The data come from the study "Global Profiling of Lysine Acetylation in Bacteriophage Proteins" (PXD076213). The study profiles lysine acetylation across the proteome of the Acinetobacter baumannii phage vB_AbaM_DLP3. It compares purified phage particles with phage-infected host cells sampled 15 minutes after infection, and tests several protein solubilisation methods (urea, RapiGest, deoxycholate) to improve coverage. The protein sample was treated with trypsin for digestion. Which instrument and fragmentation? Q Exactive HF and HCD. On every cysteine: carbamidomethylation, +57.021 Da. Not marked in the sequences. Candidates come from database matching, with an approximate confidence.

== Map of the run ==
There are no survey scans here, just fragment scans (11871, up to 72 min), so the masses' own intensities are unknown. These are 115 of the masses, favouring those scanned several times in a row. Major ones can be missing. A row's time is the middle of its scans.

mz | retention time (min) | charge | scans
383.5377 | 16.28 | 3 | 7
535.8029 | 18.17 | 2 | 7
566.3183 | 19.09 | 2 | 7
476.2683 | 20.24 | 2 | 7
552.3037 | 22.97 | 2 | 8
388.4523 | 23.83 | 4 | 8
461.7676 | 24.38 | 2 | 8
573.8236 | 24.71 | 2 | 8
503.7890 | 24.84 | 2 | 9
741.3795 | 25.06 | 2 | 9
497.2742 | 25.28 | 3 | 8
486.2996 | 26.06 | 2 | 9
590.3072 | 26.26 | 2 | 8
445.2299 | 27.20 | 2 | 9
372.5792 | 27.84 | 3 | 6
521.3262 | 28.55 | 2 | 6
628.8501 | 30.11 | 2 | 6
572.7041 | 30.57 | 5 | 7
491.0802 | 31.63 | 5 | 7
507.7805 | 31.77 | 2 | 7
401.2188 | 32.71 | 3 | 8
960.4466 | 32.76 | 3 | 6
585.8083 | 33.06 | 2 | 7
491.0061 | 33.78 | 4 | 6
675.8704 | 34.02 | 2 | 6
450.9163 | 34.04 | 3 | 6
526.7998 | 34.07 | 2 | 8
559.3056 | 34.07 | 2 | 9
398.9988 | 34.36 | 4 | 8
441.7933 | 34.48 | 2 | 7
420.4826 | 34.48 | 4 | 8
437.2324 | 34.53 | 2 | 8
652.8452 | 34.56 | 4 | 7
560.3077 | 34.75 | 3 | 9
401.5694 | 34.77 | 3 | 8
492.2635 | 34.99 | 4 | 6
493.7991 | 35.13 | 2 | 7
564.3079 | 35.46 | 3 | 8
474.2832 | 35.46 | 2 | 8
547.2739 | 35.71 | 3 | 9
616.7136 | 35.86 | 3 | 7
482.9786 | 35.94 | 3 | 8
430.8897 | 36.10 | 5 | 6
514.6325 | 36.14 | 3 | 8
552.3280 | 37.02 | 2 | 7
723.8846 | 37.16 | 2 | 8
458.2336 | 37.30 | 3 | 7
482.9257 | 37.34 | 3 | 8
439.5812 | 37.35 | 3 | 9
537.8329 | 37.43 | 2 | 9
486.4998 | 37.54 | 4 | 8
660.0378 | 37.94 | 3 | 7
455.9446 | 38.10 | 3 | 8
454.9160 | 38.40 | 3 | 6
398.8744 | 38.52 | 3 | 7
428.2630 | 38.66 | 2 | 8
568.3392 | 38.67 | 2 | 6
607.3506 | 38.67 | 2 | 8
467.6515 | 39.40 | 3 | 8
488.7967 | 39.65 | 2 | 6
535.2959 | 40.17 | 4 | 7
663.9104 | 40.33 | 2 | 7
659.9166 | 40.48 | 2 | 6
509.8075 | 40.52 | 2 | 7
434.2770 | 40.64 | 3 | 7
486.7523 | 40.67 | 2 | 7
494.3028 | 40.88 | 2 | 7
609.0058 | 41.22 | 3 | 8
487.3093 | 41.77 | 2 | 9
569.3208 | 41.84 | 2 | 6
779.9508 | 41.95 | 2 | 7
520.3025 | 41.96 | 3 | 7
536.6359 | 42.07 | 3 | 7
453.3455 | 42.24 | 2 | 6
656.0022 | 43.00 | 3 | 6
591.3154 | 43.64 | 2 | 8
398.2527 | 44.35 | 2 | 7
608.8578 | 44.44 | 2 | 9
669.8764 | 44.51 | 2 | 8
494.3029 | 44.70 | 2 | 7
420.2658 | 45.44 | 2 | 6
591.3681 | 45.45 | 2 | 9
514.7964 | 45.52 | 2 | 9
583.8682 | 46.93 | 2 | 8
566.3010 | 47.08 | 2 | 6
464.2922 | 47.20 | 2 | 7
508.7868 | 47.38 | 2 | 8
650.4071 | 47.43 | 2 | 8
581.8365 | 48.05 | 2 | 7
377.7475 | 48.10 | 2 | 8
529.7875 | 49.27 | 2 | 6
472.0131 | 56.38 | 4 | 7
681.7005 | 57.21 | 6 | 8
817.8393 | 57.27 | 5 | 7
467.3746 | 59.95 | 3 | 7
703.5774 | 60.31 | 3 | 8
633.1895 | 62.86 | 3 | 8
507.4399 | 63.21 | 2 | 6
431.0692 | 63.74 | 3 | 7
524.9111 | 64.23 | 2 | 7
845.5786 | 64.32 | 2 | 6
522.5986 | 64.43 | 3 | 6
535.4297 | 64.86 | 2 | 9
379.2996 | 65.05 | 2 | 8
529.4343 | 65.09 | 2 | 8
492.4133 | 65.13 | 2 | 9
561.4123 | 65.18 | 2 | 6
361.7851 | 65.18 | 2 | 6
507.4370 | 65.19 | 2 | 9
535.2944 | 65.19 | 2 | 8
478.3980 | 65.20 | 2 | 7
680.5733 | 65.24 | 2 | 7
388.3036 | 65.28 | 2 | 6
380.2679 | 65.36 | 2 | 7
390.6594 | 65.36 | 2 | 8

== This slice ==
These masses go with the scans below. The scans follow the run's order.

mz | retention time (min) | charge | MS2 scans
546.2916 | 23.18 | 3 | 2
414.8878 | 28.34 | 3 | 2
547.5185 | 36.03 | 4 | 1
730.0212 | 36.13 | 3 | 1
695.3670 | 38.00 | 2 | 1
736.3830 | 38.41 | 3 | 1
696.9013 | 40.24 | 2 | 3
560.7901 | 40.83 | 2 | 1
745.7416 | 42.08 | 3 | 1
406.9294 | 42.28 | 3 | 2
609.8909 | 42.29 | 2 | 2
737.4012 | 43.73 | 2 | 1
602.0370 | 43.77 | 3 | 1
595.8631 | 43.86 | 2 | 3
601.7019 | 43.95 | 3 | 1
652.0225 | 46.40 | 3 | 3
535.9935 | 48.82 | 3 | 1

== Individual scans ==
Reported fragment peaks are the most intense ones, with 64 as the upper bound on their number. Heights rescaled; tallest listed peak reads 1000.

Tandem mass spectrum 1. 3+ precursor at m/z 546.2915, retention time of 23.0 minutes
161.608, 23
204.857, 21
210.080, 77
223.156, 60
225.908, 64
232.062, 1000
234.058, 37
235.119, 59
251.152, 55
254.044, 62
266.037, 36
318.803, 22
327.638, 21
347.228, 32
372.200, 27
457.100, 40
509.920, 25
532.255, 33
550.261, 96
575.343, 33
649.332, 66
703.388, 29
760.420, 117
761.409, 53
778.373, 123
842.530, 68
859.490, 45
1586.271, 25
Possible sequences:
#1 HPSEVVEVGQEVTVK [confident]
Fragment ions:
161.608, 23 [unknown]
204.857, 21 [unknown]
210.080, 77 [unknown]
223.156, 60 [unknown]
225.908, 64 [unknown]
232.062, 1000 [unknown]
234.058, 37 [unknown]
235.119, 59 [b2]
251.152, 55 [unknown]
254.044, 62 [unknown]
266.037, 36 [unknown]
318.803, 22 [unknown]
327.638, 21 [unknown]
347.228, 32 [y3]
372.200, 27 [y7-NH3^2+]
457.100, 40 [unknown]
509.920, 25 [unknown]
532.255, 33 [b5-H2O]
550.261, 96 [b5]
575.343, 33 [y5]
649.332, 66 [b6]
703.388, 29 [unknown]
760.420, 117 [y7]
761.409, 53 [unknown]
778.373, 123 [b7]
842.530, 68 [unknown]
859.490, 45 [y8]
1586.271, 25 [unknown]

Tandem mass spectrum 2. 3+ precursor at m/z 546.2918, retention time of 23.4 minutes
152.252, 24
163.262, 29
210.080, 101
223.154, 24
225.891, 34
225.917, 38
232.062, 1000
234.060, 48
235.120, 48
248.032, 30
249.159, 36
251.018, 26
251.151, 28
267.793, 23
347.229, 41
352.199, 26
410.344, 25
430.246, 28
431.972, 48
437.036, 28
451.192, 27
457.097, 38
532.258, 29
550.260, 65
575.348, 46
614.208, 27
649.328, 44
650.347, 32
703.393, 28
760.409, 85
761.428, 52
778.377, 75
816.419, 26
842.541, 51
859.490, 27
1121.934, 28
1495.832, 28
Same precursor as scan 1 and at about the same time. Shared peaks include that scan's b2, b5, b6, b7, y3, y5, y7 and y8.
Possible sequences:
#1 HPSEVVEVGQEVTVK [confident]
Fragment ions:
152.252, 24 [unknown]
163.262, 29 [unknown]
210.080, 101 [unknown]
223.154, 24 [unknown]
225.891, 34 [unknown]
225.917, 38 [unknown]
232.062, 1000 [unknown]
234.060, 48 [unknown]
235.120, 48 [b2]
248.032, 30 [unknown]
249.159, 36 [unknown]
251.018, 26 [unknown]
251.151, 28 [unknown]
267.793, 23 [unknown]
347.229, 41 [y3]
352.199, 26 [y6^2+]
410.344, 25 [unknown]
430.246, 28 [y8^2+]
431.972, 48 [unknown]
437.036, 28 [unknown]
451.192, 27 [b4]
457.097, 38 [unknown]
532.258, 29 [b5-H2O]
550.260, 65 [b5]
575.348, 46 [y5]
614.208, 27 [unknown]
649.328, 44 [b6]
650.347, 32 [unknown]
703.393, 28 [y6]
760.409, 85 [y7]
761.428, 52 [unknown]
778.377, 75 [b7]
816.419, 26 [unknown]
842.541, 51 [unknown]
859.490, 27 [y8]
1121.934, 28 [unknown]
1495.832, 28 [unknown]

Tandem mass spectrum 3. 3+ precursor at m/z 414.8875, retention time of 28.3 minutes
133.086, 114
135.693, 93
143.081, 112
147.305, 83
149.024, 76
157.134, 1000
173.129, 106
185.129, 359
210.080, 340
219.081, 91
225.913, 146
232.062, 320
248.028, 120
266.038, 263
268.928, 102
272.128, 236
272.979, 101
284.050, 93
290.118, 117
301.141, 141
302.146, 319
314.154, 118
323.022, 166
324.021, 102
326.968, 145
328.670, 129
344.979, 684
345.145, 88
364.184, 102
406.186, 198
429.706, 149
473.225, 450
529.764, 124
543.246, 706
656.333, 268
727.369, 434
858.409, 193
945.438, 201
Possible sequences:
#1 ALLSMAIHACR [confident]
Fragment ions:
133.086, 114 [unknown]
135.693, 93 [unknown]
143.081, 112 [unknown]
147.305, 83 [unknown]
149.024, 76 [unknown]
157.134, 1000 [a2]
173.129, 106 [unknown]
185.129, 359 [b2]
210.080, 340 [unknown]
219.081, 91 [internal SM]
225.913, 146 [unknown]
232.062, 320 [unknown]
248.028, 120 [unknown]
266.038, 263 [unknown]
268.928, 102 [unknown]
272.128, 236 [y4^2+]
272.979, 101 [unknown]
284.050, 93 [unknown]
290.118, 117 [internal SMA]
301.141, 141 [unknown]
302.146, 319 [unknown]
314.154, 118 [unknown]
323.022, 166 [unknown]
324.021, 102 [unknown]
326.968, 145 [unknown]
328.670, 129 [y5^2+]
344.979, 684 [unknown]
345.145, 88 [unknown]
364.184, 102 [y6^2+]
406.186, 198 [y3]
429.706, 149 [y7^2+]
473.225, 450 [y8^2+]
529.764, 124 [y9^2+]
543.246, 706 [y4]
656.333, 268 [y5]
727.369, 434 [y6]
858.409, 193 [y7]
945.438, 201 [y8]

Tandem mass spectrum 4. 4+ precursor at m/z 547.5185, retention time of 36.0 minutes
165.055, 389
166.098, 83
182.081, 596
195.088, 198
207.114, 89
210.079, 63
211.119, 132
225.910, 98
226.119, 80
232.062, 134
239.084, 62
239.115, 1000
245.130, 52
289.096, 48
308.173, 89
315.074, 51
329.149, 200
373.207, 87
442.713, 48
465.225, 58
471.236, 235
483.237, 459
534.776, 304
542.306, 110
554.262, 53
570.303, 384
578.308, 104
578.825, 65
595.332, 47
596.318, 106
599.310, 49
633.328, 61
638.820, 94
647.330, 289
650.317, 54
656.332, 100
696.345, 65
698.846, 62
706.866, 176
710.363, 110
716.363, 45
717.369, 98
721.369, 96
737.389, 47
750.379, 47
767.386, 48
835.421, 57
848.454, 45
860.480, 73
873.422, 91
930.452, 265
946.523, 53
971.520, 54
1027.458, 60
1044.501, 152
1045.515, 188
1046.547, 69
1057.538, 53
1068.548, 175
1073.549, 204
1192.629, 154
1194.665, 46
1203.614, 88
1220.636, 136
Possible sequences:
#1 HGLYVFNCGAPSFHLNPEK [probable]
Fragment ions:
165.055, 389 [unknown]
166.098, 83 [unknown]
182.081, 596 [unknown]
195.088, 198 [b2]
207.114, 89 [unknown]
210.079, 63 [unknown]
211.119, 132 [unknown]
225.910, 98 [unknown]
226.119, 80 [unknown]
232.062, 134 [unknown]
239.084, 62 [unknown]
239.115, 1000 [unknown]
245.130, 52 [unknown]
289.096, 48 [unknown]
308.173, 89 [b3]
315.074, 51 [unknown]
329.149, 200 [unknown]
373.207, 87 [y3]
442.713, 48 [unknown]
465.225, 58 [unknown]
471.236, 235 [b4]
483.237, 459 [unknown]
534.776, 304 [y9^2+]
542.306, 110 [a5]
554.262, 53 [unknown]
570.303, 384 [b5]
578.308, 104 [unknown]
578.825, 65 [unknown]
595.332, 47 [unknown]
596.318, 106 [unknown]
599.310, 49 [unknown]
633.328, 61 [unknown]
638.820, 94 [unknown]
647.330, 289 [unknown]
650.317, 54 [unknown]
656.332, 100 [unknown]
696.345, 65 [unknown]
698.846, 62 [unknown]
706.866, 176 [unknown]
710.363, 110 [unknown]
716.363, 45 [unknown]
717.369, 98 [b6]
721.369, 96 [unknown]
737.389, 47 [y6]
750.379, 47 [unknown]
767.386, 48 [unknown]
835.421, 57 [unknown]
848.454, 45 [unknown]
860.480, 73 [unknown]
873.422, 91 [unknown]
930.452, 265 [unknown]
946.523, 53 [unknown]
971.520, 54 [unknown]
1027.458, 60 [unknown]
1044.501, 152 [unknown]
1045.515, 188 [unknown]
1046.547, 69 [unknown]
1057.538, 53 [unknown]
1068.548, 175 [y9]
1073.549, 204 [unknown]
1192.629, 154 [unknown]
1194.665, 46 [unknown]
1203.614, 88 [unknown]
1220.636, 136 [unknown]

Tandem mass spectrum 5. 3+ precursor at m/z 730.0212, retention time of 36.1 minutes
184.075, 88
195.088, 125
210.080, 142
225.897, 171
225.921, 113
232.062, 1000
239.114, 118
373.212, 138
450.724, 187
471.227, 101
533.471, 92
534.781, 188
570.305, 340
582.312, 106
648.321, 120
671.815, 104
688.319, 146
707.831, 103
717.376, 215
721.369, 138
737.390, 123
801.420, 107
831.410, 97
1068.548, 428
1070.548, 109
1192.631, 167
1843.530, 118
Possible sequences:
#1 HGLYVFNCGAPSFHLNPEK as its M+1 isotope [probable]
Fragment ions:
184.075, 88 [unknown]
195.088, 125 [b2]
210.080, 142 [unknown]
225.897, 171 [unknown]
225.921, 113 [unknown]
232.062, 1000 [unknown]
239.114, 118 [unknown]
373.212, 138 [y3]
450.724, 187 [unknown]
471.227, 101 [b4]
533.471, 92 [unknown]
534.781, 188 [y9^2+]
570.305, 340 [b5]
582.312, 106 [unknown]
648.321, 120 [unknown]
671.815, 104 [unknown]
688.319, 146 [unknown]
707.831, 103 [unknown]
717.376, 215 [b6]
721.369, 138 [unknown]
737.390, 123 [y6]
801.420, 107 [unknown]
831.410, 97 [b7]
1068.548, 428 [y9]
1070.548, 109 [unknown]
1192.631, 167 [unknown]
1843.530, 118 [unknown]

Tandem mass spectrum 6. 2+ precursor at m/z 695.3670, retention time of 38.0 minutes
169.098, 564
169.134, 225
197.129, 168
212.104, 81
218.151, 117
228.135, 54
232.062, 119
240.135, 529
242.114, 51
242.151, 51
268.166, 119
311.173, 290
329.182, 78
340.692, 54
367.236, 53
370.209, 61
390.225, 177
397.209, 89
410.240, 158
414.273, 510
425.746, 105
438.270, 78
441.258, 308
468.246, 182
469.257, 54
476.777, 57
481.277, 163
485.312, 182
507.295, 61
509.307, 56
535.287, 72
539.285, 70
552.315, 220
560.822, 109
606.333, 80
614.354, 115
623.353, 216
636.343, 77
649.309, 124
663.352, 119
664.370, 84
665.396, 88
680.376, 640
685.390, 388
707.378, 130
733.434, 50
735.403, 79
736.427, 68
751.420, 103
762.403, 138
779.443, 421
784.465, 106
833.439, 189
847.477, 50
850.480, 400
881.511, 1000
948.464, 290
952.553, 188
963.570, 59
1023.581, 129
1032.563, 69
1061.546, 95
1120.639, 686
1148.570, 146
Possible sequences:
#1 AGISIDAIMQQSR [probable]
Fragment ions:
169.098, 564 [unknown]
169.134, 225 [unknown]
197.129, 168 [unknown]
212.104, 81 [unknown]
218.151, 117 [unknown]
228.135, 54 [unknown]
232.062, 119 [unknown]
240.135, 529 [unknown]
242.114, 51 [unknown]
242.151, 51 [b3]
268.166, 119 [unknown]
311.173, 290 [b4-H2O]
329.182, 78 [b4]
340.692, 54 [unknown]
367.236, 53 [unknown]
370.209, 61 [unknown]
390.225, 177 [unknown]
397.209, 89 [unknown]
410.240, 158 [unknown]
414.273, 510 [unknown]
425.746, 105 [unknown]
438.270, 78 [unknown]
441.258, 308 [unknown]
468.246, 182 [unknown]
469.257, 54 [unknown]
476.777, 57 [unknown]
481.277, 163 [unknown]
485.312, 182 [unknown]
507.295, 61 [unknown]
509.307, 56 [unknown]
535.287, 72 [unknown]
539.285, 70 [b6-H2O]
552.315, 220 [unknown]
560.822, 109 [unknown]
606.333, 80 [unknown]
614.354, 115 [unknown]
623.353, 216 [unknown]
636.343, 77 [unknown]
649.309, 124 [y5]
663.352, 119 [unknown]
664.370, 84 [unknown]
665.396, 88 [unknown]
680.376, 640 [unknown]
685.390, 388 [unknown]
707.378, 130 [unknown]
733.434, 50 [unknown]
735.403, 79 [unknown]
736.427, 68 [unknown]
751.420, 103 [unknown]
762.403, 138 [y6]
779.443, 421 [unknown]
784.465, 106 [unknown]
833.439, 189 [y7]
847.477, 50 [unknown]
850.480, 400 [unknown]
881.511, 1000 [unknown]
948.464, 290 [y8]
952.553, 188 [unknown]
963.570, 59 [unknown]
1023.581, 129 [unknown]
1032.563, 69 [unknown]
1061.546, 95 [y9]
1120.639, 686 [unknown]
1148.570, 146 [y10]
Apparently also in the isolation window: NPVVAAAGVALPAAPVAEAPVAK [z=3] - b2 212.104, y2 218.151, b4 410.240, y4 414.273, b5 481.277, y5 485.312, b6 552.315, y6 614.354, b7 623.353, b8 680.376, y7 685.390, b9 779.443, y8 784.465, b10 850.480, y9 881.511, y10 952.553, b11 963.570, y12 1120.639

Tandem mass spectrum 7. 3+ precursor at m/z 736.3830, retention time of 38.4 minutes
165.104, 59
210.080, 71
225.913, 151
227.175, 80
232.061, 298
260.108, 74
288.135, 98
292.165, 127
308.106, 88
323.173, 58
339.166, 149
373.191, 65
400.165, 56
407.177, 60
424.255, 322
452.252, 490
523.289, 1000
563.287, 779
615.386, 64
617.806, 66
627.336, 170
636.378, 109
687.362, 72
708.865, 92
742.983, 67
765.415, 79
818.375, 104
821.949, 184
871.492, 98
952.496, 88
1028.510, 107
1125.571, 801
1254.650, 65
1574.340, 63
Possible sequences:
#1 ASFCVLLYKPPLSQNGQER [confident]
Fragment ions:
165.104, 59 [unknown]
210.080, 71 [unknown]
225.913, 151 [unknown]
227.175, 80 [internal LL]
232.061, 298 [unknown]
260.108, 74 [internal CV]
288.135, 98 [b3-H2O]
292.165, 127 [internal YK]
308.106, 88 [internal FC]
323.173, 58 [unknown]
339.166, 149 [unknown]
373.191, 65 [internal CVL]
400.165, 56 [unknown]
407.177, 60 [internal FCV]
424.255, 322 [unknown]
452.252, 490 [unknown]
523.289, 1000 [internal PPLSQ]
563.287, 779 [y10^2+]
615.386, 64 [unknown]
617.806, 66 [unknown]
627.336, 170 [y11^2+]
636.378, 109 [unknown]
687.362, 72 [unknown]
708.865, 92 [y12^2+]
742.983, 67 [unknown]
765.415, 79 [y13^2+]
818.375, 104 [y7]
821.949, 184 [y14^2+]
871.492, 98 [y15^2+]
952.496, 88 [b17^2+]
1028.510, 107 [y9]
1125.571, 801 [y10]
1254.650, 65 [unknown]
1574.340, 63 [unknown]

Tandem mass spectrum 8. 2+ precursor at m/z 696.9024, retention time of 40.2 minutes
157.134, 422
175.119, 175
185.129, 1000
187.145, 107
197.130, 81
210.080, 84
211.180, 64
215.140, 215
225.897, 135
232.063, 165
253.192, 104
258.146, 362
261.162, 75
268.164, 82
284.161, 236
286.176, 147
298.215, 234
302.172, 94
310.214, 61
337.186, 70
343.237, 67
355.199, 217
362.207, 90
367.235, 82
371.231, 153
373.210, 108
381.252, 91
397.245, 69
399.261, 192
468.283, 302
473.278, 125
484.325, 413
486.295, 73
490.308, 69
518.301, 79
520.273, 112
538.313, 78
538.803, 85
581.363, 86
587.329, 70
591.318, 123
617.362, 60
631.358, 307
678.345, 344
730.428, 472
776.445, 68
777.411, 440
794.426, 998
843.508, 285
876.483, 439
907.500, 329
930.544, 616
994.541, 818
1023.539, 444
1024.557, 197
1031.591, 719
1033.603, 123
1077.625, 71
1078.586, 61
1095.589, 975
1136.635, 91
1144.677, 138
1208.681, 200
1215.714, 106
Possible sequences:
#1 IAITSIYM[Oxidation]PLVR [confident]
Fragment ions:
157.134, 422 [a2]
175.119, 175 [y1]
185.129, 1000 [b2]
187.145, 107 [internal IT-CO]
197.130, 81 [internal IT-H2O]
210.080, 84 [unknown]
211.180, 64 [unknown]
215.140, 215 [internal IT]
225.897, 135 [unknown]
232.063, 165 [unknown]
253.192, 104 [unknown]
258.146, 362 [unknown]
261.162, 75 [unknown]
268.164, 82 [internal AIT-H2O]
284.161, 236 [internal ITS-H2O]
286.176, 147 [internal AIT]
298.215, 234 [b3]
302.172, 94 [internal ITS]
310.214, 61 [internal PLV]
337.186, 70 [unknown]
343.237, 67 [unknown]
355.199, 217 [unknown]
362.207, 90 [unknown]
367.235, 82 [unknown]
371.231, 153 [unknown]
373.210, 108 [internal AITS]
381.252, 91 [b4-H2O]
397.245, 69 [unknown]
399.261, 192 [b4]
468.283, 302 [b5-H2O]
473.278, 125 [unknown]
484.325, 413 [y4]
486.295, 73 [b5]
490.308, 69 [unknown]
518.301, 79 [unknown]
520.273, 112 [unknown]
538.313, 78 [unknown]
538.803, 85 [unknown]
581.363, 86 [b6-H2O]
587.329, 70 [unknown]
591.318, 123 [unknown]
617.362, 60 [unknown]
631.358, 307 [y5]
678.345, 344 [unknown]
730.428, 472 [y6-CH4SO]
776.445, 68 [unknown]
777.411, 440 [unknown]
794.426, 998 [y6]
843.508, 285 [y7-CH4SO]
876.483, 439 [unknown]
907.500, 329 [unknown]
930.544, 616 [y8-CH4SO]
994.541, 818 [y8]
1023.539, 444 [unknown]
1024.557, 197 [unknown]
1031.591, 719 [y9-CH4SO]
1033.603, 123 [unknown]
1077.625, 71 [unknown]
1078.586, 61 [unknown]
1095.589, 975 [y9]
1136.635, 91 [unknown]
1144.677, 138 [y10-CH4SO]
1208.681, 200 [y10]
1215.714, 106 [y11-CH4SO]
Apparently also in the isolation window: SGLLFVVSAASGTGK [z=2] - b3 258.146, y4 362.207, b4 371.231, b5 518.301, y6 520.273, y8 678.345, y9 777.411, y10 876.483, y12 1136.635

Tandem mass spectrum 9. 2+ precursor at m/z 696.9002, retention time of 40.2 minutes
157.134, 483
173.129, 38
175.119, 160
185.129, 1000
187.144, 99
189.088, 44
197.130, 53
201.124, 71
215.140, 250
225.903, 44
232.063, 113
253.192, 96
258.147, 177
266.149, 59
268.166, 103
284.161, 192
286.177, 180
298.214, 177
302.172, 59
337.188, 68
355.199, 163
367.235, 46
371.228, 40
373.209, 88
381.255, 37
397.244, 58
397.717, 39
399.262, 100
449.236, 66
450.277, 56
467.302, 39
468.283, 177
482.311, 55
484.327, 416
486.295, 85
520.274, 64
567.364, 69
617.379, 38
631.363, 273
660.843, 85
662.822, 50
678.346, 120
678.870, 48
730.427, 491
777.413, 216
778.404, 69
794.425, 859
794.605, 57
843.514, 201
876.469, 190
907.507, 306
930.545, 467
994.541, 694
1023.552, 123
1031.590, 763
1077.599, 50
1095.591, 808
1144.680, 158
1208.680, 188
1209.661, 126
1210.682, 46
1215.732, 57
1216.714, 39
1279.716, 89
The same precursor as scan 8 and at about the same time. Shared peaks include that scan's b5, y1, y4, y5, y6, y8, y9 and y10.
Possible sequences:
#1 IAITSIYM[Oxidation]PLVR [confident]
Fragment ions:
157.134, 483 [a2]
173.129, 38 [internal SI-CO]
175.119, 160 [y1]
185.129, 1000 [b2]
187.144, 99 [internal IT-CO]
189.088, 44 [internal TS]
197.130, 53 [internal IT-H2O]
201.124, 71 [internal SI]
215.140, 250 [internal IT]
225.903, 44 [unknown]
232.063, 113 [unknown]
253.192, 96 [unknown]
258.147, 177 [unknown]
266.149, 59 [unknown]
268.166, 103 [internal AIT-H2O]
284.161, 192 [internal ITS-H2O]
286.177, 180 [internal AIT]
298.214, 177 [b3]
302.172, 59 [internal ITS]
337.188, 68 [unknown]
355.199, 163 [unknown]
367.235, 46 [unknown]
371.228, 40 [unknown]
373.209, 88 [internal AITS]
381.255, 37 [b4-H2O]
397.244, 58 [unknown]
397.717, 39 [y6^2+]
399.262, 100 [b4]
449.236, 66 [unknown]
450.277, 56 [unknown]
467.302, 39 [y4-NH3]
468.283, 177 [b5-H2O]
482.311, 55 [unknown]
484.327, 416 [y4]
486.295, 85 [b5]
520.274, 64 [unknown]
567.364, 69 [y5-CH4SO]
617.379, 38 [unknown]
631.363, 273 [y5]
660.843, 85 [unknown]
662.822, 50 [unknown]
678.346, 120 [unknown]
678.870, 48 [unknown]
730.427, 491 [y6-CH4SO]
777.413, 216 [unknown]
778.404, 69 [unknown]
794.425, 859 [y6]
794.605, 57 [unknown]
843.514, 201 [y7-CH4SO]
876.469, 190 [unknown]
907.507, 306 [y7]
930.545, 467 [y8-CH4SO]
994.541, 694 [y8]
1023.552, 123 [unknown]
1031.590, 763 [y9-CH4SO]
1077.599, 50 [unknown]
1095.591, 808 [y9]
1144.680, 158 [y10-CH4SO]
1208.680, 188 [y10]
1209.661, 126 [unknown]
1210.682, 46 [unknown]
1215.732, 57 [unknown]
1216.714, 39 [unknown]
1279.716, 89 [y11]
Apparently also in the isolation window: SGLLFVVSAASGTGK [z=2] - b3 258.147, b4 371.228, y5 449.236, y6 520.274, y8 678.346, y9 777.413, y11 1023.552

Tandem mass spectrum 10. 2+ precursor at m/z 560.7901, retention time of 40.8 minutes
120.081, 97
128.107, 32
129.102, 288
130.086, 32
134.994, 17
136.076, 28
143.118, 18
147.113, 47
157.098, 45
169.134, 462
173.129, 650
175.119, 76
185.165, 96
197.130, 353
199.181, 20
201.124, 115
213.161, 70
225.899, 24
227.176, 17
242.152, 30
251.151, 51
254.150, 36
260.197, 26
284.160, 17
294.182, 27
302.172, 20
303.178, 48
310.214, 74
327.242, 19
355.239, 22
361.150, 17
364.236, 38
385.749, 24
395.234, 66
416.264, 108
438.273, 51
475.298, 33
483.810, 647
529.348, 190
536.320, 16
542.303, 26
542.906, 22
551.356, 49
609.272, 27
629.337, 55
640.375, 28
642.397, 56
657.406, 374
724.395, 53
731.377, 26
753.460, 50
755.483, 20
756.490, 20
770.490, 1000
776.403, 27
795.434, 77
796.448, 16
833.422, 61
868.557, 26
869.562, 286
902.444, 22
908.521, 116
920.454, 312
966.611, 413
Possible sequences:
#1 SISGFSFTFK [confident]
Fragment ions:
120.081, 97 [immonium F]
128.107, 32 [unknown]
129.102, 288 [y1-H2O]
130.086, 32 [y1-NH3]
134.994, 17 [unknown]
136.076, 28 [unknown]
143.118, 18 [unknown]
147.113, 47 [y1]
157.098, 45 [unknown]
169.134, 462 [unknown]
173.129, 650 [a2]
175.119, 76 [unknown]
185.165, 96 [unknown]
197.130, 353 [unknown]
199.181, 20 [unknown]
201.124, 115 [b2]
213.161, 70 [unknown]
225.899, 24 [unknown]
227.176, 17 [unknown]
242.152, 30 [unknown]
251.151, 51 [unknown]
254.150, 36 [unknown]
260.197, 26 [unknown]
284.160, 17 [unknown]
294.182, 27 [y2]
302.172, 20 [unknown]
303.178, 48 [unknown]
310.214, 74 [unknown]
327.242, 19 [unknown]
355.239, 22 [unknown]
361.150, 17 [unknown]
364.236, 38 [unknown]
385.749, 24 [unknown]
395.234, 66 [y3]
416.264, 108 [unknown]
438.273, 51 [unknown]
475.298, 33 [unknown]
483.810, 647 [unknown]
529.348, 190 [unknown]
536.320, 16 [unknown]
542.303, 26 [y4]
542.906, 22 [unknown]
551.356, 49 [unknown]
609.272, 27 [unknown]
629.337, 55 [y5]
640.375, 28 [unknown]
642.397, 56 [unknown]
657.406, 374 [unknown]
724.395, 53 [unknown]
731.377, 26 [unknown]
753.460, 50 [unknown]
755.483, 20 [unknown]
756.490, 20 [unknown]
770.490, 1000 [unknown]
776.403, 27 [y6]
795.434, 77 [unknown]
796.448, 16 [unknown]
833.422, 61 [y7]
868.557, 26 [unknown]
869.562, 286 [unknown]
902.444, 22 [y8-H2O]
908.521, 116 [unknown]
920.454, 312 [y8]
966.611, 413 [unknown]

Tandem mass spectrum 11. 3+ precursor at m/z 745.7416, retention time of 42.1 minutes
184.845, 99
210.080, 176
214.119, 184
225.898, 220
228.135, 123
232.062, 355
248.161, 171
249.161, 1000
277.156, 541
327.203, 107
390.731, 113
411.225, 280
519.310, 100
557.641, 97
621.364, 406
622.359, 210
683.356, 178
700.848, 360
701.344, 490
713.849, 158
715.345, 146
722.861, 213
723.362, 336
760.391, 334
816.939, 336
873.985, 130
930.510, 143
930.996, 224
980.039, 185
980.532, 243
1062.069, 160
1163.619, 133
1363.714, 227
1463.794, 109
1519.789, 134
Possible sequences:
#1 LYVNLLGVAEANKNDPIYTK [probable]
Fragment ions:
184.845, 99 [unknown]
210.080, 176 [unknown]
214.119, 184 [internal VN]
225.898, 220 [unknown]
228.135, 123 [internal NL]
232.062, 355 [unknown]
248.161, 171 [y2]
249.161, 1000 [a2]
277.156, 541 [b2]
327.203, 107 [internal VNL]
390.731, 113 [unknown]
411.225, 280 [y3]
519.310, 100 [unknown]
557.641, 97 [unknown]
621.364, 406 [y5]
622.359, 210 [unknown]
683.356, 178 [unknown]
700.848, 360 [unknown]
701.344, 490 [unknown]
713.849, 158 [unknown]
715.345, 146 [unknown]
722.861, 213 [unknown]
723.362, 336 [y13-NH3^2+]
760.391, 334 [y14^2+]
816.939, 336 [y15^2+]
873.985, 130 [unknown]
930.510, 143 [y17^2+]
930.996, 224 [unknown]
980.039, 185 [y18^2+]
980.532, 243 [y18^2+ isotope]
1062.069, 160 [unknown]
1163.619, 133 [y10]
1363.714, 227 [y12]
1463.794, 109 [unknown]
1519.789, 134 [y14]

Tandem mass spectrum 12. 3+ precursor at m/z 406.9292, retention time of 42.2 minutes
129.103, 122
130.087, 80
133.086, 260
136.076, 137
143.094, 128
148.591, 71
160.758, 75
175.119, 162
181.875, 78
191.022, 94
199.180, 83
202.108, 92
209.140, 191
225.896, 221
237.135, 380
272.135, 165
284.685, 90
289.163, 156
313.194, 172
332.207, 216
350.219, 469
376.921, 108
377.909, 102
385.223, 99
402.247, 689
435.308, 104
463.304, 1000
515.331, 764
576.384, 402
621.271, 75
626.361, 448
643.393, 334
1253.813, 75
Possible sequences:
#1 HVLLLQLLNR [confident]
Fragment ions:
129.103, 122 [unknown]
130.087, 80 [unknown]
133.086, 260 [unknown]
136.076, 137 [unknown]
143.094, 128 [unknown]
148.591, 71 [unknown]
160.758, 75 [unknown]
175.119, 162 [y1]
181.875, 78 [unknown]
191.022, 94 [unknown]
199.180, 83 [unknown]
202.108, 92 [unknown]
209.140, 191 [a2]
225.896, 221 [unknown]
237.135, 380 [b2]
272.135, 165 [y2-NH3]
284.685, 90 [unknown]
289.163, 156 [y2]
313.194, 172 [unknown]
332.207, 216 [b3-H2O]
350.219, 469 [b3]
376.921, 108 [unknown]
377.909, 102 [unknown]
385.223, 99 [y3-NH3]
402.247, 689 [y3]
435.308, 104 [a4]
463.304, 1000 [b4]
515.331, 764 [y4]
576.384, 402 [b5]
621.271, 75 [unknown]
626.361, 448 [y5-NH3]
643.393, 334 [y5]
1253.813, 75 [unknown]

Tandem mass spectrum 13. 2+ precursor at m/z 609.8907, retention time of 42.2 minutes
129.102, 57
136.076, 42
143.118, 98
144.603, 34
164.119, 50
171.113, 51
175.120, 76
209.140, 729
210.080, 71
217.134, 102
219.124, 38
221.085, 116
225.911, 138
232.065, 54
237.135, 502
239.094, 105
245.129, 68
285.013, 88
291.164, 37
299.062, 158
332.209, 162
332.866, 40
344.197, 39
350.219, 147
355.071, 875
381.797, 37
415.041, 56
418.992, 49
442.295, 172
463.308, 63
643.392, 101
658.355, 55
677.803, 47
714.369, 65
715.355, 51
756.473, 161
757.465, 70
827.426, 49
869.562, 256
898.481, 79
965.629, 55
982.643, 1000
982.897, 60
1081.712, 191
Same neutral mass as scan 12, at another charge and at about the same time. Shared peaks include scan 12's b2, b3, b4, y1 and y5.
Possible sequences:
#1 HVLLLQLLNR [confident]
Fragment ions:
129.102, 57 [unknown]
136.076, 42 [unknown]
143.118, 98 [unknown]
144.603, 34 [unknown]
164.119, 50 [unknown]
171.113, 51 [unknown]
175.120, 76 [y1]
209.140, 729 [a2]
210.080, 71 [unknown]
217.134, 102 [unknown]
219.124, 38 [b2-H2O]
221.085, 116 [unknown]
225.911, 138 [unknown]
232.065, 54 [unknown]
237.135, 502 [b2]
239.094, 105 [unknown]
245.129, 68 [unknown]
285.013, 88 [unknown]
291.164, 37 [unknown]
299.062, 158 [unknown]
332.209, 162 [b3-H2O]
332.866, 40 [unknown]
344.197, 39 [unknown]
350.219, 147 [b3]
355.071, 875 [unknown]
381.797, 37 [unknown]
415.041, 56 [unknown]
418.992, 49 [unknown]
442.295, 172 [unknown]
463.308, 63 [b4]
643.392, 101 [y5]
658.355, 55 [unknown]
677.803, 47 [unknown]
714.369, 65 [unknown]
715.355, 51 [unknown]
756.473, 161 [y6]
757.465, 70 [unknown]
827.426, 49 [unknown]
869.562, 256 [y7]
898.481, 79 [unknown]
965.629, 55 [y8-NH3]
982.643, 1000 [y8]
982.897, 60 [unknown]
1081.712, 191 [y9]

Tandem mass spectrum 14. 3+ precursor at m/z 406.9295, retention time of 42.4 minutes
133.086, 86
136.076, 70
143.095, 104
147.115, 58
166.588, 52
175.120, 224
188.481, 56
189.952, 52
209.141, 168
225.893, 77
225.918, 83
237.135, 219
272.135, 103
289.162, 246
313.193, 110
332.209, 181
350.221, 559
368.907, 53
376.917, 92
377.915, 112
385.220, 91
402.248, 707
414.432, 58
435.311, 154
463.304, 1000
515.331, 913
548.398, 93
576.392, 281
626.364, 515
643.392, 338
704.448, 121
Same neutral mass as scan 13, in a different charge state and at about the same time. Shared peaks include scan 13's b2, b3, b4, y1 and y5.
Possible sequences:
#1 HVLLLQLLNR [confident]
Fragment ions:
133.086, 86 [unknown]
136.076, 70 [unknown]
143.095, 104 [unknown]
147.115, 58 [unknown]
166.588, 52 [unknown]
175.120, 224 [y1]
188.481, 56 [unknown]
189.952, 52 [unknown]
209.141, 168 [a2]
225.893, 77 [unknown]
225.918, 83 [unknown]
237.135, 219 [b2]
272.135, 103 [y2-NH3]
289.162, 246 [y2]
313.193, 110 [unknown]
332.209, 181 [b3-H2O]
350.221, 559 [b3]
368.907, 53 [unknown]
376.917, 92 [unknown]
377.915, 112 [unknown]
385.220, 91 [y3-NH3]
402.248, 707 [y3]
414.432, 58 [unknown]
435.311, 154 [a4]
463.304, 1000 [b4]
515.331, 913 [y4]
548.398, 93 [a5]
576.392, 281 [b5]
626.364, 515 [y5-NH3]
643.392, 338 [y5]
704.448, 121 [b6]

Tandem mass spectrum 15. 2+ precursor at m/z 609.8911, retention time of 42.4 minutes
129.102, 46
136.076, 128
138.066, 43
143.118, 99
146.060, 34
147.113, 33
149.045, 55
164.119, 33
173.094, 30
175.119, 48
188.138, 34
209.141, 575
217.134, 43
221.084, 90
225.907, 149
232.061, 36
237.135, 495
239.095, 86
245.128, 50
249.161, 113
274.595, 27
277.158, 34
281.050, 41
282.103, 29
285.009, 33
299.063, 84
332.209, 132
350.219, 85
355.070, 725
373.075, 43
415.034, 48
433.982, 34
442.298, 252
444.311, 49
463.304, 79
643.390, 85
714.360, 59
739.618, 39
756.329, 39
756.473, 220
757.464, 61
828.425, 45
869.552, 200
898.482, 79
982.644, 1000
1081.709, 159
Same precursor as scan 13 and at about the same time. The peaks in common include that scan's b3, b4, y1, y5, y6, y7, y8 and y9.
Possible sequences:
#1 HVLLLQLLNR [confident]
Fragment ions:
129.102, 46 [unknown]
136.076, 128 [unknown]
138.066, 43 [unknown]
143.118, 99 [unknown]
146.060, 34 [unknown]
147.113, 33 [unknown]
149.045, 55 [unknown]
164.119, 33 [unknown]
173.094, 30 [unknown]
175.119, 48 [y1]
188.138, 34 [unknown]
209.141, 575 [a2]
217.134, 43 [unknown]
221.084, 90 [unknown]
225.907, 149 [unknown]
232.061, 36 [unknown]
237.135, 495 [b2]
239.095, 86 [unknown]
245.128, 50 [unknown]
249.161, 113 [unknown]
274.595, 27 [unknown]
277.158, 34 [unknown]
281.050, 41 [unknown]
282.103, 29 [unknown]
285.009, 33 [unknown]
299.063, 84 [unknown]
332.209, 132 [b3-H2O]
350.219, 85 [b3]
355.070, 725 [unknown]
373.075, 43 [unknown]
415.034, 48 [unknown]
433.982, 34 [unknown]
442.298, 252 [unknown]
444.311, 49 [unknown]
463.304, 79 [b4]
643.390, 85 [y5]
714.360, 59 [unknown]
739.618, 39 [unknown]
756.329, 39 [unknown]
756.473, 220 [y6]
757.464, 61 [unknown]
828.425, 45 [unknown]
869.552, 200 [y7]
898.482, 79 [unknown]
982.644, 1000 [y8]
1081.709, 159 [y9]

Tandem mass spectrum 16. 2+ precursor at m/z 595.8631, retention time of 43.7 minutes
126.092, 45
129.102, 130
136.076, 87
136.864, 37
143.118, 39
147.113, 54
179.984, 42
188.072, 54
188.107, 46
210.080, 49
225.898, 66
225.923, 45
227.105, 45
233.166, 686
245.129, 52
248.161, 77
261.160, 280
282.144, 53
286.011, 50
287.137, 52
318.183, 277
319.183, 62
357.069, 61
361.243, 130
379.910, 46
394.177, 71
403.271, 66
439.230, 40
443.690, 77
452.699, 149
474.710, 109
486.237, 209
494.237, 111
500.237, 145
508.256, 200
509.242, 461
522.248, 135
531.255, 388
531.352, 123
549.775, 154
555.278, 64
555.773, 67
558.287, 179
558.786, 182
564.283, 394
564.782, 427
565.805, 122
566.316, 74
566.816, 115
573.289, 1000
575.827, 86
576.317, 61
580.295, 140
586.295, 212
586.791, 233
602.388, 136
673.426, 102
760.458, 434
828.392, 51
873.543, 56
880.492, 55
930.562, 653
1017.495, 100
Possible sequences:
#1 FLGLSAAGILTK [confident]
Fragment ions:
126.092, 45 [unknown]
129.102, 130 [y1-H2O]
136.076, 87 [unknown]
136.864, 37 [unknown]
143.118, 39 [unknown]
147.113, 54 [y1]
179.984, 42 [unknown]
188.072, 54 [unknown]
188.107, 46 [unknown]
210.080, 49 [unknown]
225.898, 66 [unknown]
225.923, 45 [unknown]
227.105, 45 [unknown]
233.166, 686 [a2]
245.129, 52 [unknown]
248.161, 77 [y2]
261.160, 280 [b2]
282.144, 53 [unknown]
286.011, 50 [unknown]
287.137, 52 [internal SAAG]
318.183, 277 [b3]
319.183, 62 [unknown]
357.069, 61 [unknown]
361.243, 130 [y3]
379.910, 46 [unknown]
394.177, 71 [unknown]
403.271, 66 [unknown]
439.230, 40 [unknown]
443.690, 77 [unknown]
452.699, 149 [unknown]
474.710, 109 [unknown]
486.237, 209 [unknown]
494.237, 111 [unknown]
500.237, 145 [unknown]
508.256, 200 [unknown]
509.242, 461 [unknown]
522.248, 135 [unknown]
531.255, 388 [unknown]
531.352, 123 [y5]
549.775, 154 [unknown]
555.278, 64 [unknown]
555.773, 67 [unknown]
558.287, 179 [unknown]
558.786, 182 [unknown]
564.283, 394 [unknown]
564.782, 427 [unknown]
565.805, 122 [unknown]
566.316, 74 [unknown]
566.816, 115 [unknown]
573.289, 1000 [unknown]
575.827, 86 [unknown]
576.317, 61 [unknown]
580.295, 140 [unknown]
586.295, 212 [unknown]
586.791, 233 [unknown]
602.388, 136 [y6]
673.426, 102 [y7]
760.458, 434 [y8]
828.392, 51 [unknown]
873.543, 56 [y9]
880.492, 55 [unknown]
930.562, 653 [y10]
1017.495, 100 [unknown]

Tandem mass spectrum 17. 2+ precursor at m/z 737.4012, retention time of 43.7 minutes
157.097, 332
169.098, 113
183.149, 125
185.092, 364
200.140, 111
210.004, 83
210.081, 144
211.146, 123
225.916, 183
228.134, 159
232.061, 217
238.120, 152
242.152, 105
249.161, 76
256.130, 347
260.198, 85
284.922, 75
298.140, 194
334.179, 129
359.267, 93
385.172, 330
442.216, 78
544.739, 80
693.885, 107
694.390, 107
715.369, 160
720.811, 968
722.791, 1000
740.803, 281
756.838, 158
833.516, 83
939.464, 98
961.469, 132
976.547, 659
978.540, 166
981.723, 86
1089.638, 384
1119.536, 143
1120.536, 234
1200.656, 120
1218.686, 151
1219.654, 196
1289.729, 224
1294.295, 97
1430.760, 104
Possible sequences:
#1 SPAELGSTMLQVLK [probable]
Fragment ions:
157.097, 332 [a2]
169.098, 113 [unknown]
183.149, 125 [unknown]
185.092, 364 [b2]
200.140, 111 [unknown]
210.004, 83 [unknown]
210.081, 144 [unknown]
211.146, 123 [unknown]
225.916, 183 [unknown]
228.134, 159 [a3]
232.061, 217 [unknown]
238.120, 152 [b3-H2O]
242.152, 105 [unknown]
249.161, 76 [unknown]
256.130, 347 [b3]
260.198, 85 [y2]
284.922, 75 [unknown]
298.140, 194 [internal PAE]
334.179, 129 [unknown]
359.267, 93 [y3]
385.172, 330 [b4]
442.216, 78 [unknown]
544.739, 80 [unknown]
693.885, 107 [y13^2+]
694.390, 107 [y13^2+ isotope]
715.369, 160 [unknown]
720.811, 968 [unknown]
722.791, 1000 [unknown]
740.803, 281 [unknown]
756.838, 158 [unknown]
833.516, 83 [unknown]
939.464, 98 [unknown]
961.469, 132 [unknown]
976.547, 659 [y9]
978.540, 166 [unknown]
981.723, 86 [unknown]
1089.638, 384 [y10]
1119.536, 143 [unknown]
1120.536, 234 [unknown]
1200.656, 120 [y11-H2O]
1218.686, 151 [y11]
1219.654, 196 [unknown]
1289.729, 224 [y12]
1294.295, 97 [unknown]
1430.760, 104 [unknown]

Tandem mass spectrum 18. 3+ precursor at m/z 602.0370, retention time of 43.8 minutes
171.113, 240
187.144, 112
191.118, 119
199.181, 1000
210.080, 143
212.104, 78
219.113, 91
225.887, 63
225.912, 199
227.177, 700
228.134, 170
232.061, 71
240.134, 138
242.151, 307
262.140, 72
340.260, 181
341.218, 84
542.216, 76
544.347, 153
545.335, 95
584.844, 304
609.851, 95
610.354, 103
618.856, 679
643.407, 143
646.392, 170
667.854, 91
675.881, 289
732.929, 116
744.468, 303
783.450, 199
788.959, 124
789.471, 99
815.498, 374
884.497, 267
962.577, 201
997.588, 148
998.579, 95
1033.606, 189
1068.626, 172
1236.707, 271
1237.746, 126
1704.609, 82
Possible sequences:
#1 LIIINPAALTHTSVALR as its M+1 isotope [confident]
Fragment ions:
171.113, 240 [internal VA]
187.144, 112 [unknown]
191.118, 119 [unknown]
199.181, 1000 [a2]
210.080, 143 [unknown]
212.104, 78 [internal NP]
219.113, 91 [unknown]
225.887, 63 [unknown]
225.912, 199 [unknown]
227.177, 700 [b2]
228.134, 170 [internal IN]
232.061, 71 [unknown]
240.134, 138 [internal PAA]
242.151, 307 [unknown]
262.140, 72 [unknown]
340.260, 181 [b3]
341.218, 84 [internal IIN]
542.216, 76 [unknown]
544.347, 153 [unknown]
545.335, 95 [y5]
584.844, 304 [unknown]
609.851, 95 [y12-H2O^2+]
610.354, 103 [y12-NH3^2+]
618.856, 679 [y12^2+]
643.407, 143 [unknown]
646.392, 170 [y6]
667.854, 91 [unknown]
675.881, 289 [y13^2+]
732.929, 116 [unknown]
744.468, 303 [unknown]
783.450, 199 [y7]
788.959, 124 [y15^2+]
789.471, 99 [unknown]
815.498, 374 [unknown]
884.497, 267 [y8]
962.577, 201 [unknown]
997.588, 148 [y9]
998.579, 95 [unknown]
1033.606, 189 [unknown]
1068.626, 172 [y10]
1236.707, 271 [y12]
1237.746, 126 [unknown]
1704.609, 82 [unknown]

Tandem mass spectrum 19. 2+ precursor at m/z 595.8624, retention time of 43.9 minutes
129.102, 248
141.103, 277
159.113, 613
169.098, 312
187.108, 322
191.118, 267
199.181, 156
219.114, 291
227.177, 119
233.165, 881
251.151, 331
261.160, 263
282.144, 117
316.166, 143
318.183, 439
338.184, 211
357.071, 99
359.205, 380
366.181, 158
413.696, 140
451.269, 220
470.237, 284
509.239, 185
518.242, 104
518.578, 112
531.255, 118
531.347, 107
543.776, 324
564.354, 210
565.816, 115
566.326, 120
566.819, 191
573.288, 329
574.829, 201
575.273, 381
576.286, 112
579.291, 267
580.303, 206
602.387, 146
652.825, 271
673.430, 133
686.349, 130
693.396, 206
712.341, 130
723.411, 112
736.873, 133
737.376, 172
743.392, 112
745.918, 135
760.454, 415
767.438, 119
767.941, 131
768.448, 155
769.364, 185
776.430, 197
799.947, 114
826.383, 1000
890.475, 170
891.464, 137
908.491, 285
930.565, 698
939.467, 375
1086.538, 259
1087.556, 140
Same precursor as scan 16 and at about the same time. The peaks in common include scan 16's b2, b3, y5, y6, y7, y8 and y10.
Possible sequences:
#1 FLGLSAAGILTK [confident]
Fragment ions:
129.102, 248 [y1-H2O]
141.103, 277 [unknown]
159.113, 613 [unknown]
169.098, 312 [unknown]
187.108, 322 [unknown]
191.118, 267 [unknown]
199.181, 156 [unknown]
219.114, 291 [unknown]
227.177, 119 [unknown]
233.165, 881 [a2]
251.151, 331 [unknown]
261.160, 263 [b2]
282.144, 117 [unknown]
316.166, 143 [unknown]
318.183, 439 [b3]
338.184, 211 [unknown]
357.071, 99 [unknown]
359.205, 380 [unknown]
366.181, 158 [unknown]
413.696, 140 [unknown]
451.269, 220 [unknown]
470.237, 284 [unknown]
509.239, 185 [unknown]
518.242, 104 [unknown]
518.578, 112 [unknown]
531.255, 118 [unknown]
531.347, 107 [y5]
543.776, 324 [unknown]
564.354, 210 [unknown]
565.816, 115 [unknown]
566.326, 120 [unknown]
566.819, 191 [unknown]
573.288, 329 [unknown]
574.829, 201 [unknown]
575.273, 381 [unknown]
576.286, 112 [unknown]
579.291, 267 [unknown]
580.303, 206 [unknown]
602.387, 146 [y6]
652.825, 271 [unknown]
673.430, 133 [y7]
686.349, 130 [unknown]
693.396, 206 [unknown]
712.341, 130 [unknown]
723.411, 112 [unknown]
736.873, 133 [unknown]
737.376, 172 [unknown]
743.392, 112 [unknown]
745.918, 135 [unknown]
760.454, 415 [y8]
767.438, 119 [unknown]
767.941, 131 [unknown]
768.448, 155 [unknown]
769.364, 185 [unknown]
776.430, 197 [unknown]
799.947, 114 [unknown]
826.383, 1000 [unknown]
890.475, 170 [unknown]
891.464, 137 [unknown]
908.491, 285 [unknown]
930.565, 698 [y10]
939.467, 375 [unknown]
1086.538, 259 [unknown]
1087.556, 140 [unknown]

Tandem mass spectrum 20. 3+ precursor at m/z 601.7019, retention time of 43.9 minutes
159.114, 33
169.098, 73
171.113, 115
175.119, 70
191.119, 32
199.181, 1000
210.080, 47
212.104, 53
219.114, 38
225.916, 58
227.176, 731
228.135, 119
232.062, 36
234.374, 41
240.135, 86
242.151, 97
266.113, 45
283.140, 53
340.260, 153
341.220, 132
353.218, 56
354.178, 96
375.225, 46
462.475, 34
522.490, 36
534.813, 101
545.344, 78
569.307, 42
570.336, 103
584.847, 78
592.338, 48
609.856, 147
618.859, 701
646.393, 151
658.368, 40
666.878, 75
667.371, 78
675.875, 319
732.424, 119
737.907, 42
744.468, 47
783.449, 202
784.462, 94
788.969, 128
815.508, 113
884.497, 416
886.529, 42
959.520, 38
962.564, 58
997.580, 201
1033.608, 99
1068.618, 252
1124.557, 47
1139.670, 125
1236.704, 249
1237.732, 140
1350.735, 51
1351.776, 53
Possible sequences:
#1 LIIINPAALTHTSVALR [confident]
Fragment ions:
159.114, 33 [unknown]
169.098, 73 [internal PA]
171.113, 115 [unknown]
175.119, 70 [y1]
191.119, 32 [unknown]
199.181, 1000 [a2]
210.080, 47 [unknown]
212.104, 53 [internal NP]
219.114, 38 [unknown]
225.916, 58 [unknown]
227.176, 731 [b2]
228.135, 119 [internal IN]
232.062, 36 [unknown]
234.374, 41 [unknown]
240.135, 86 [internal PAA]
242.151, 97 [unknown]
266.113, 45 [unknown]
283.140, 53 [internal NPA]
340.260, 153 [b3]
341.220, 132 [internal IIN]
353.218, 56 [internal PAAL]
354.178, 96 [internal NPAA]
375.225, 46 [unknown]
462.475, 34 [unknown]
522.490, 36 [unknown]
534.813, 101 [y10^2+]
545.344, 78 [y5]
569.307, 42 [unknown]
570.336, 103 [y11^2+]
584.847, 78 [unknown]
592.338, 48 [unknown]
609.856, 147 [y12-H2O^2+]
618.859, 701 [y12^2+]
646.393, 151 [y6]
658.368, 40 [unknown]
666.878, 75 [y13-H2O^2+]
667.371, 78 [y13-NH3^2+]
675.875, 319 [y13^2+]
732.424, 119 [y14^2+]
737.907, 42 [unknown]
744.468, 47 [unknown]
783.449, 202 [y7]
784.462, 94 [unknown]
788.969, 128 [y15^2+]
815.508, 113 [unknown]
884.497, 416 [y8]
886.529, 42 [unknown]
959.520, 38 [unknown]
962.564, 58 [unknown]
997.580, 201 [y9]
1033.608, 99 [unknown]
1068.618, 252 [y10]
1124.557, 47 [unknown]
1139.670, 125 [y11]
1236.704, 249 [y12]
1237.732, 140 [unknown]
1350.735, 51 [y13]
1351.776, 53 [unknown]
Apparently also in the isolation window: GIAFATVINGLK [z=2] - b2 171.113, b3 242.151, y7 744.468, y9 962.564, y10 1033.608

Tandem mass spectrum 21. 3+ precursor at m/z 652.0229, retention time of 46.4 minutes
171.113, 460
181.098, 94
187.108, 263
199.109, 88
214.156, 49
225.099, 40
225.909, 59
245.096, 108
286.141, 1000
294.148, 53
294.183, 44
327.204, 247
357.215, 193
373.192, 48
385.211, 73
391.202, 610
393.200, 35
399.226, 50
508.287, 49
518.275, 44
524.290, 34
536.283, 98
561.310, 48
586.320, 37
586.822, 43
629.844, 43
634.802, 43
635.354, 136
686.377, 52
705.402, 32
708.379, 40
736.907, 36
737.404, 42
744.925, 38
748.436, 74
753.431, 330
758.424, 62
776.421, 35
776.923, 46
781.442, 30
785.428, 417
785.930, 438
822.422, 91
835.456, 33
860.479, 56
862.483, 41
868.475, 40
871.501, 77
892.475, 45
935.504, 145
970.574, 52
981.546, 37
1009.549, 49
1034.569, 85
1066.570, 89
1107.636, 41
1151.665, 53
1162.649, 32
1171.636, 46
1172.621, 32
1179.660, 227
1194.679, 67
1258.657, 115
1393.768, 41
Possible sequences:
#1 GLDVPTISHVINFGLPM[Oxidation]K [confident]
Fragment ions:
171.113, 460 [b2]
181.098, 94 [internal PT-H2O]
187.108, 263 [unknown]
199.109, 88 [internal PT]
214.156, 49 [unknown]
225.099, 40 [internal SH]
225.909, 59 [unknown]
245.096, 108 [internal PM[Oxidation]]
286.141, 1000 [b3]
294.148, 53 [y2]
294.183, 44 [unknown]
327.204, 247 [y3-CH4SO]
357.215, 193 [a4]
373.192, 48 [y3-H2O]
385.211, 73 [b4]
391.202, 610 [y3]
393.200, 35 [unknown]
399.226, 50 [internal PTIS]
508.287, 49 [unknown]
518.275, 44 [unknown]
524.290, 34 [unknown]
536.283, 98 [internal PTISH]
561.310, 48 [y5]
586.320, 37 [y10^2+]
586.822, 43 [y10^2+ isotope]
629.844, 43 [y11^2+]
634.802, 43 [unknown]
635.354, 136 [internal PTISHV]
686.377, 52 [y12^2+]
705.402, 32 [unknown]
708.379, 40 [y6]
736.907, 36 [y13^2+]
737.404, 42 [y13^2+ isotope]
744.925, 38 [unknown]
748.436, 74 [unknown]
753.431, 330 [y14-CH4SO^2+]
758.424, 62 [y7-CH4SO]
776.421, 35 [y14-H2O^2+]
776.923, 46 [y14-NH3^2+]
781.442, 30 [unknown]
785.428, 417 [y14^2+]
785.930, 438 [y14^2+ isotope]
822.422, 91 [y7]
835.456, 33 [unknown]
860.479, 56 [y16-CH4SO^2+]
862.483, 41 [unknown]
868.475, 40 [unknown]
871.501, 77 [y8-CH4SO]
892.475, 45 [y16^2+]
935.504, 145 [y8]
970.574, 52 [y9-CH4SO]
981.546, 37 [unknown]
1009.549, 49 [unknown]
1034.569, 85 [y9]
1066.570, 89 [unknown]
1107.636, 41 [y10-CH4SO]
1151.665, 53 [unknown]
1162.649, 32 [unknown]
1171.636, 46 [y10]
1172.621, 32 [unknown]
1179.660, 227 [unknown]
1194.679, 67 [unknown]
1258.657, 115 [y11]
1393.768, 41 [b13]

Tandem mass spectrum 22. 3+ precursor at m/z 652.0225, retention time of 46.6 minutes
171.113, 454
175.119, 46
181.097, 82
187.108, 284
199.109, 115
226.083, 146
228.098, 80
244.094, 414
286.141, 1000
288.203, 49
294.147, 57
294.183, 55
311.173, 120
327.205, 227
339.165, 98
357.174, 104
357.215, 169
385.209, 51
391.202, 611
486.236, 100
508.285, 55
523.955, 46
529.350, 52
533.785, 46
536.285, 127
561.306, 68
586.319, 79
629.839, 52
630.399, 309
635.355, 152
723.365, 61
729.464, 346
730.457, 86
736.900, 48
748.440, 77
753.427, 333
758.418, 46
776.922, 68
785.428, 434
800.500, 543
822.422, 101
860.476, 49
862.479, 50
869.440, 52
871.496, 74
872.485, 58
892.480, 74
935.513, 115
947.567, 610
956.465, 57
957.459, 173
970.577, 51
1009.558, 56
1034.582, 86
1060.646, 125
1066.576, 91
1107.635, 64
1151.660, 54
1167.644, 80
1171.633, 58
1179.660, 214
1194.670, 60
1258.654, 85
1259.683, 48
Same precursor as scan 21 and at about the same time. The peaks in common include that scan's y9, y10, y10^2+, y11, y11^2+, y13^2+, y14^2+ and y16^2+.
Possible sequences:
#1 GLDVPTISHVINFGLPM[Oxidation]K [confident]
Fragment ions:
171.113, 454 [b2]
175.119, 46 [unknown]
181.097, 82 [unknown]
187.108, 284 [unknown]
199.109, 115 [unknown]
226.083, 146 [unknown]
228.098, 80 [unknown]
244.094, 414 [unknown]
286.141, 1000 [b3]
288.203, 49 [unknown]
294.147, 57 [y2]
294.183, 55 [unknown]
311.173, 120 [unknown]
327.205, 227 [y3-CH4SO]
339.165, 98 [unknown]
357.174, 104 [unknown]
357.215, 169 [a4]
385.209, 51 [b4]
391.202, 611 [y3]
486.236, 100 [unknown]
508.285, 55 [unknown]
523.955, 46 [unknown]
529.350, 52 [unknown]
533.785, 46 [unknown]
536.285, 127 [internal PTISH]
561.306, 68 [y5]
586.319, 79 [y10^2+]
629.839, 52 [y11^2+]
630.399, 309 [unknown]
635.355, 152 [internal PTISHV]
723.365, 61 [unknown]
729.464, 346 [unknown]
730.457, 86 [unknown]
736.900, 48 [y13^2+]
748.440, 77 [unknown]
753.427, 333 [y14-CH4SO^2+]
758.418, 46 [y7-CH4SO]
776.922, 68 [y14-NH3^2+]
785.428, 434 [y14^2+]
800.500, 543 [unknown]
822.422, 101 [y7]
860.476, 49 [y16-CH4SO^2+]
862.479, 50 [unknown]
869.440, 52 [unknown]
871.496, 74 [unknown]
872.485, 58 [unknown]
892.480, 74 [y16^2+]
935.513, 115 [y8]
947.567, 610 [unknown]
956.465, 57 [unknown]
957.459, 173 [unknown]
970.577, 51 [y9-CH4SO]
1009.558, 56 [unknown]
1034.582, 86 [y9]
1060.646, 125 [unknown]
1066.576, 91 [unknown]
1107.635, 64 [y10-CH4SO]
1151.660, 54 [unknown]
1167.644, 80 [unknown]
1171.633, 58 [y10]
1179.660, 214 [unknown]
1194.670, 60 [y11-CH4SO]
1258.654, 85 [y11]
1259.683, 48 [unknown]

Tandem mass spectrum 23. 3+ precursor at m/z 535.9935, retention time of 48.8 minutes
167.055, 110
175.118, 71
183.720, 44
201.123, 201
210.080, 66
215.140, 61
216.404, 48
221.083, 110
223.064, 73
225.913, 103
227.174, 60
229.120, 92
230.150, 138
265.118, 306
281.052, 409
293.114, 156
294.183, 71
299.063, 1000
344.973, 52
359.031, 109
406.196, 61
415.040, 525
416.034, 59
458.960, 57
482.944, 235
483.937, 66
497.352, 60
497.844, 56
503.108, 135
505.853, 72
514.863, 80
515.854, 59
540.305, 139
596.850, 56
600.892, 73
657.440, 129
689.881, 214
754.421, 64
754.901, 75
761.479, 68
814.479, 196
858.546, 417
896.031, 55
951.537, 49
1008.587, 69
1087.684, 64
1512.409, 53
Possible sequences:
#1 YELLTKPLIQLFK [confident]
Fragment ions:
167.055, 110 [unknown]
175.118, 71 [unknown]
183.720, 44 [unknown]
201.123, 201 [unknown]
210.080, 66 [unknown]
215.140, 61 [unknown]
216.404, 48 [unknown]
221.083, 110 [unknown]
223.064, 73 [unknown]
225.913, 103 [unknown]
227.174, 60 [unknown]
229.120, 92 [unknown]
230.150, 138 [unknown]
265.118, 306 [a2]
281.052, 409 [unknown]
293.114, 156 [b2]
294.183, 71 [y2]
299.063, 1000 [unknown]
344.973, 52 [unknown]
359.031, 109 [unknown]
406.196, 61 [b3]
415.040, 525 [unknown]
416.034, 59 [unknown]
458.960, 57 [unknown]
482.944, 235 [unknown]
483.937, 66 [unknown]
497.352, 60 [unknown]
497.844, 56 [unknown]
503.108, 135 [unknown]
505.853, 72 [unknown]
514.863, 80 [unknown]
515.854, 59 [unknown]
540.305, 139 [unknown]
596.850, 56 [unknown]
600.892, 73 [y10^2+]
657.440, 129 [y11^2+]
689.881, 214 [unknown]
754.421, 64 [unknown]
754.901, 75 [unknown]
761.479, 68 [y6]
814.479, 196 [unknown]
858.546, 417 [y7]
896.031, 55 [unknown]
951.537, 49 [unknown]
1008.587, 69 [unknown]
1087.684, 64 [y9]
1512.409, 53 [unknown]

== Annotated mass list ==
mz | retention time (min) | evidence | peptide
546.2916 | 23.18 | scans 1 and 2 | HPSEVVEVGQEVTVK
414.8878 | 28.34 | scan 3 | ALLSMAIHACR
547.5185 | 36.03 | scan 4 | HGLYVFNCGAPSFHLNPEK
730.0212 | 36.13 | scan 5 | HGLYVFNCGAPSFHLNPEK as its M+1 isotope
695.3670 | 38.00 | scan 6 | AGISIDAIMQQSR
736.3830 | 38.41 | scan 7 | ASFCVLLYKPPLSQNGQER
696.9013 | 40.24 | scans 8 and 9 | IAITSIYM[Oxidation]PLVR
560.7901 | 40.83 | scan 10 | SISGFSFTFK
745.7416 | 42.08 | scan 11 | LYVNLLGVAEANKNDPIYTK
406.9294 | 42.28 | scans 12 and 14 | HVLLLQLLNR
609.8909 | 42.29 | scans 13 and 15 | HVLLLQLLNR
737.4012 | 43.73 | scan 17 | SPAELGSTMLQVLK
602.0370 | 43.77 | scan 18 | LIIINPAALTHTSVALR as its M+1 isotope
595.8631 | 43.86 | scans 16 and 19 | FLGLSAAGILTK
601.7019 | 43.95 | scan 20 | LIIINPAALTHTSVALR
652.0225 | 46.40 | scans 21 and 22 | GLDVPTISHVINFGLPM[Oxidation]K
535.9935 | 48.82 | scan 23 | YELLTKPLIQLFK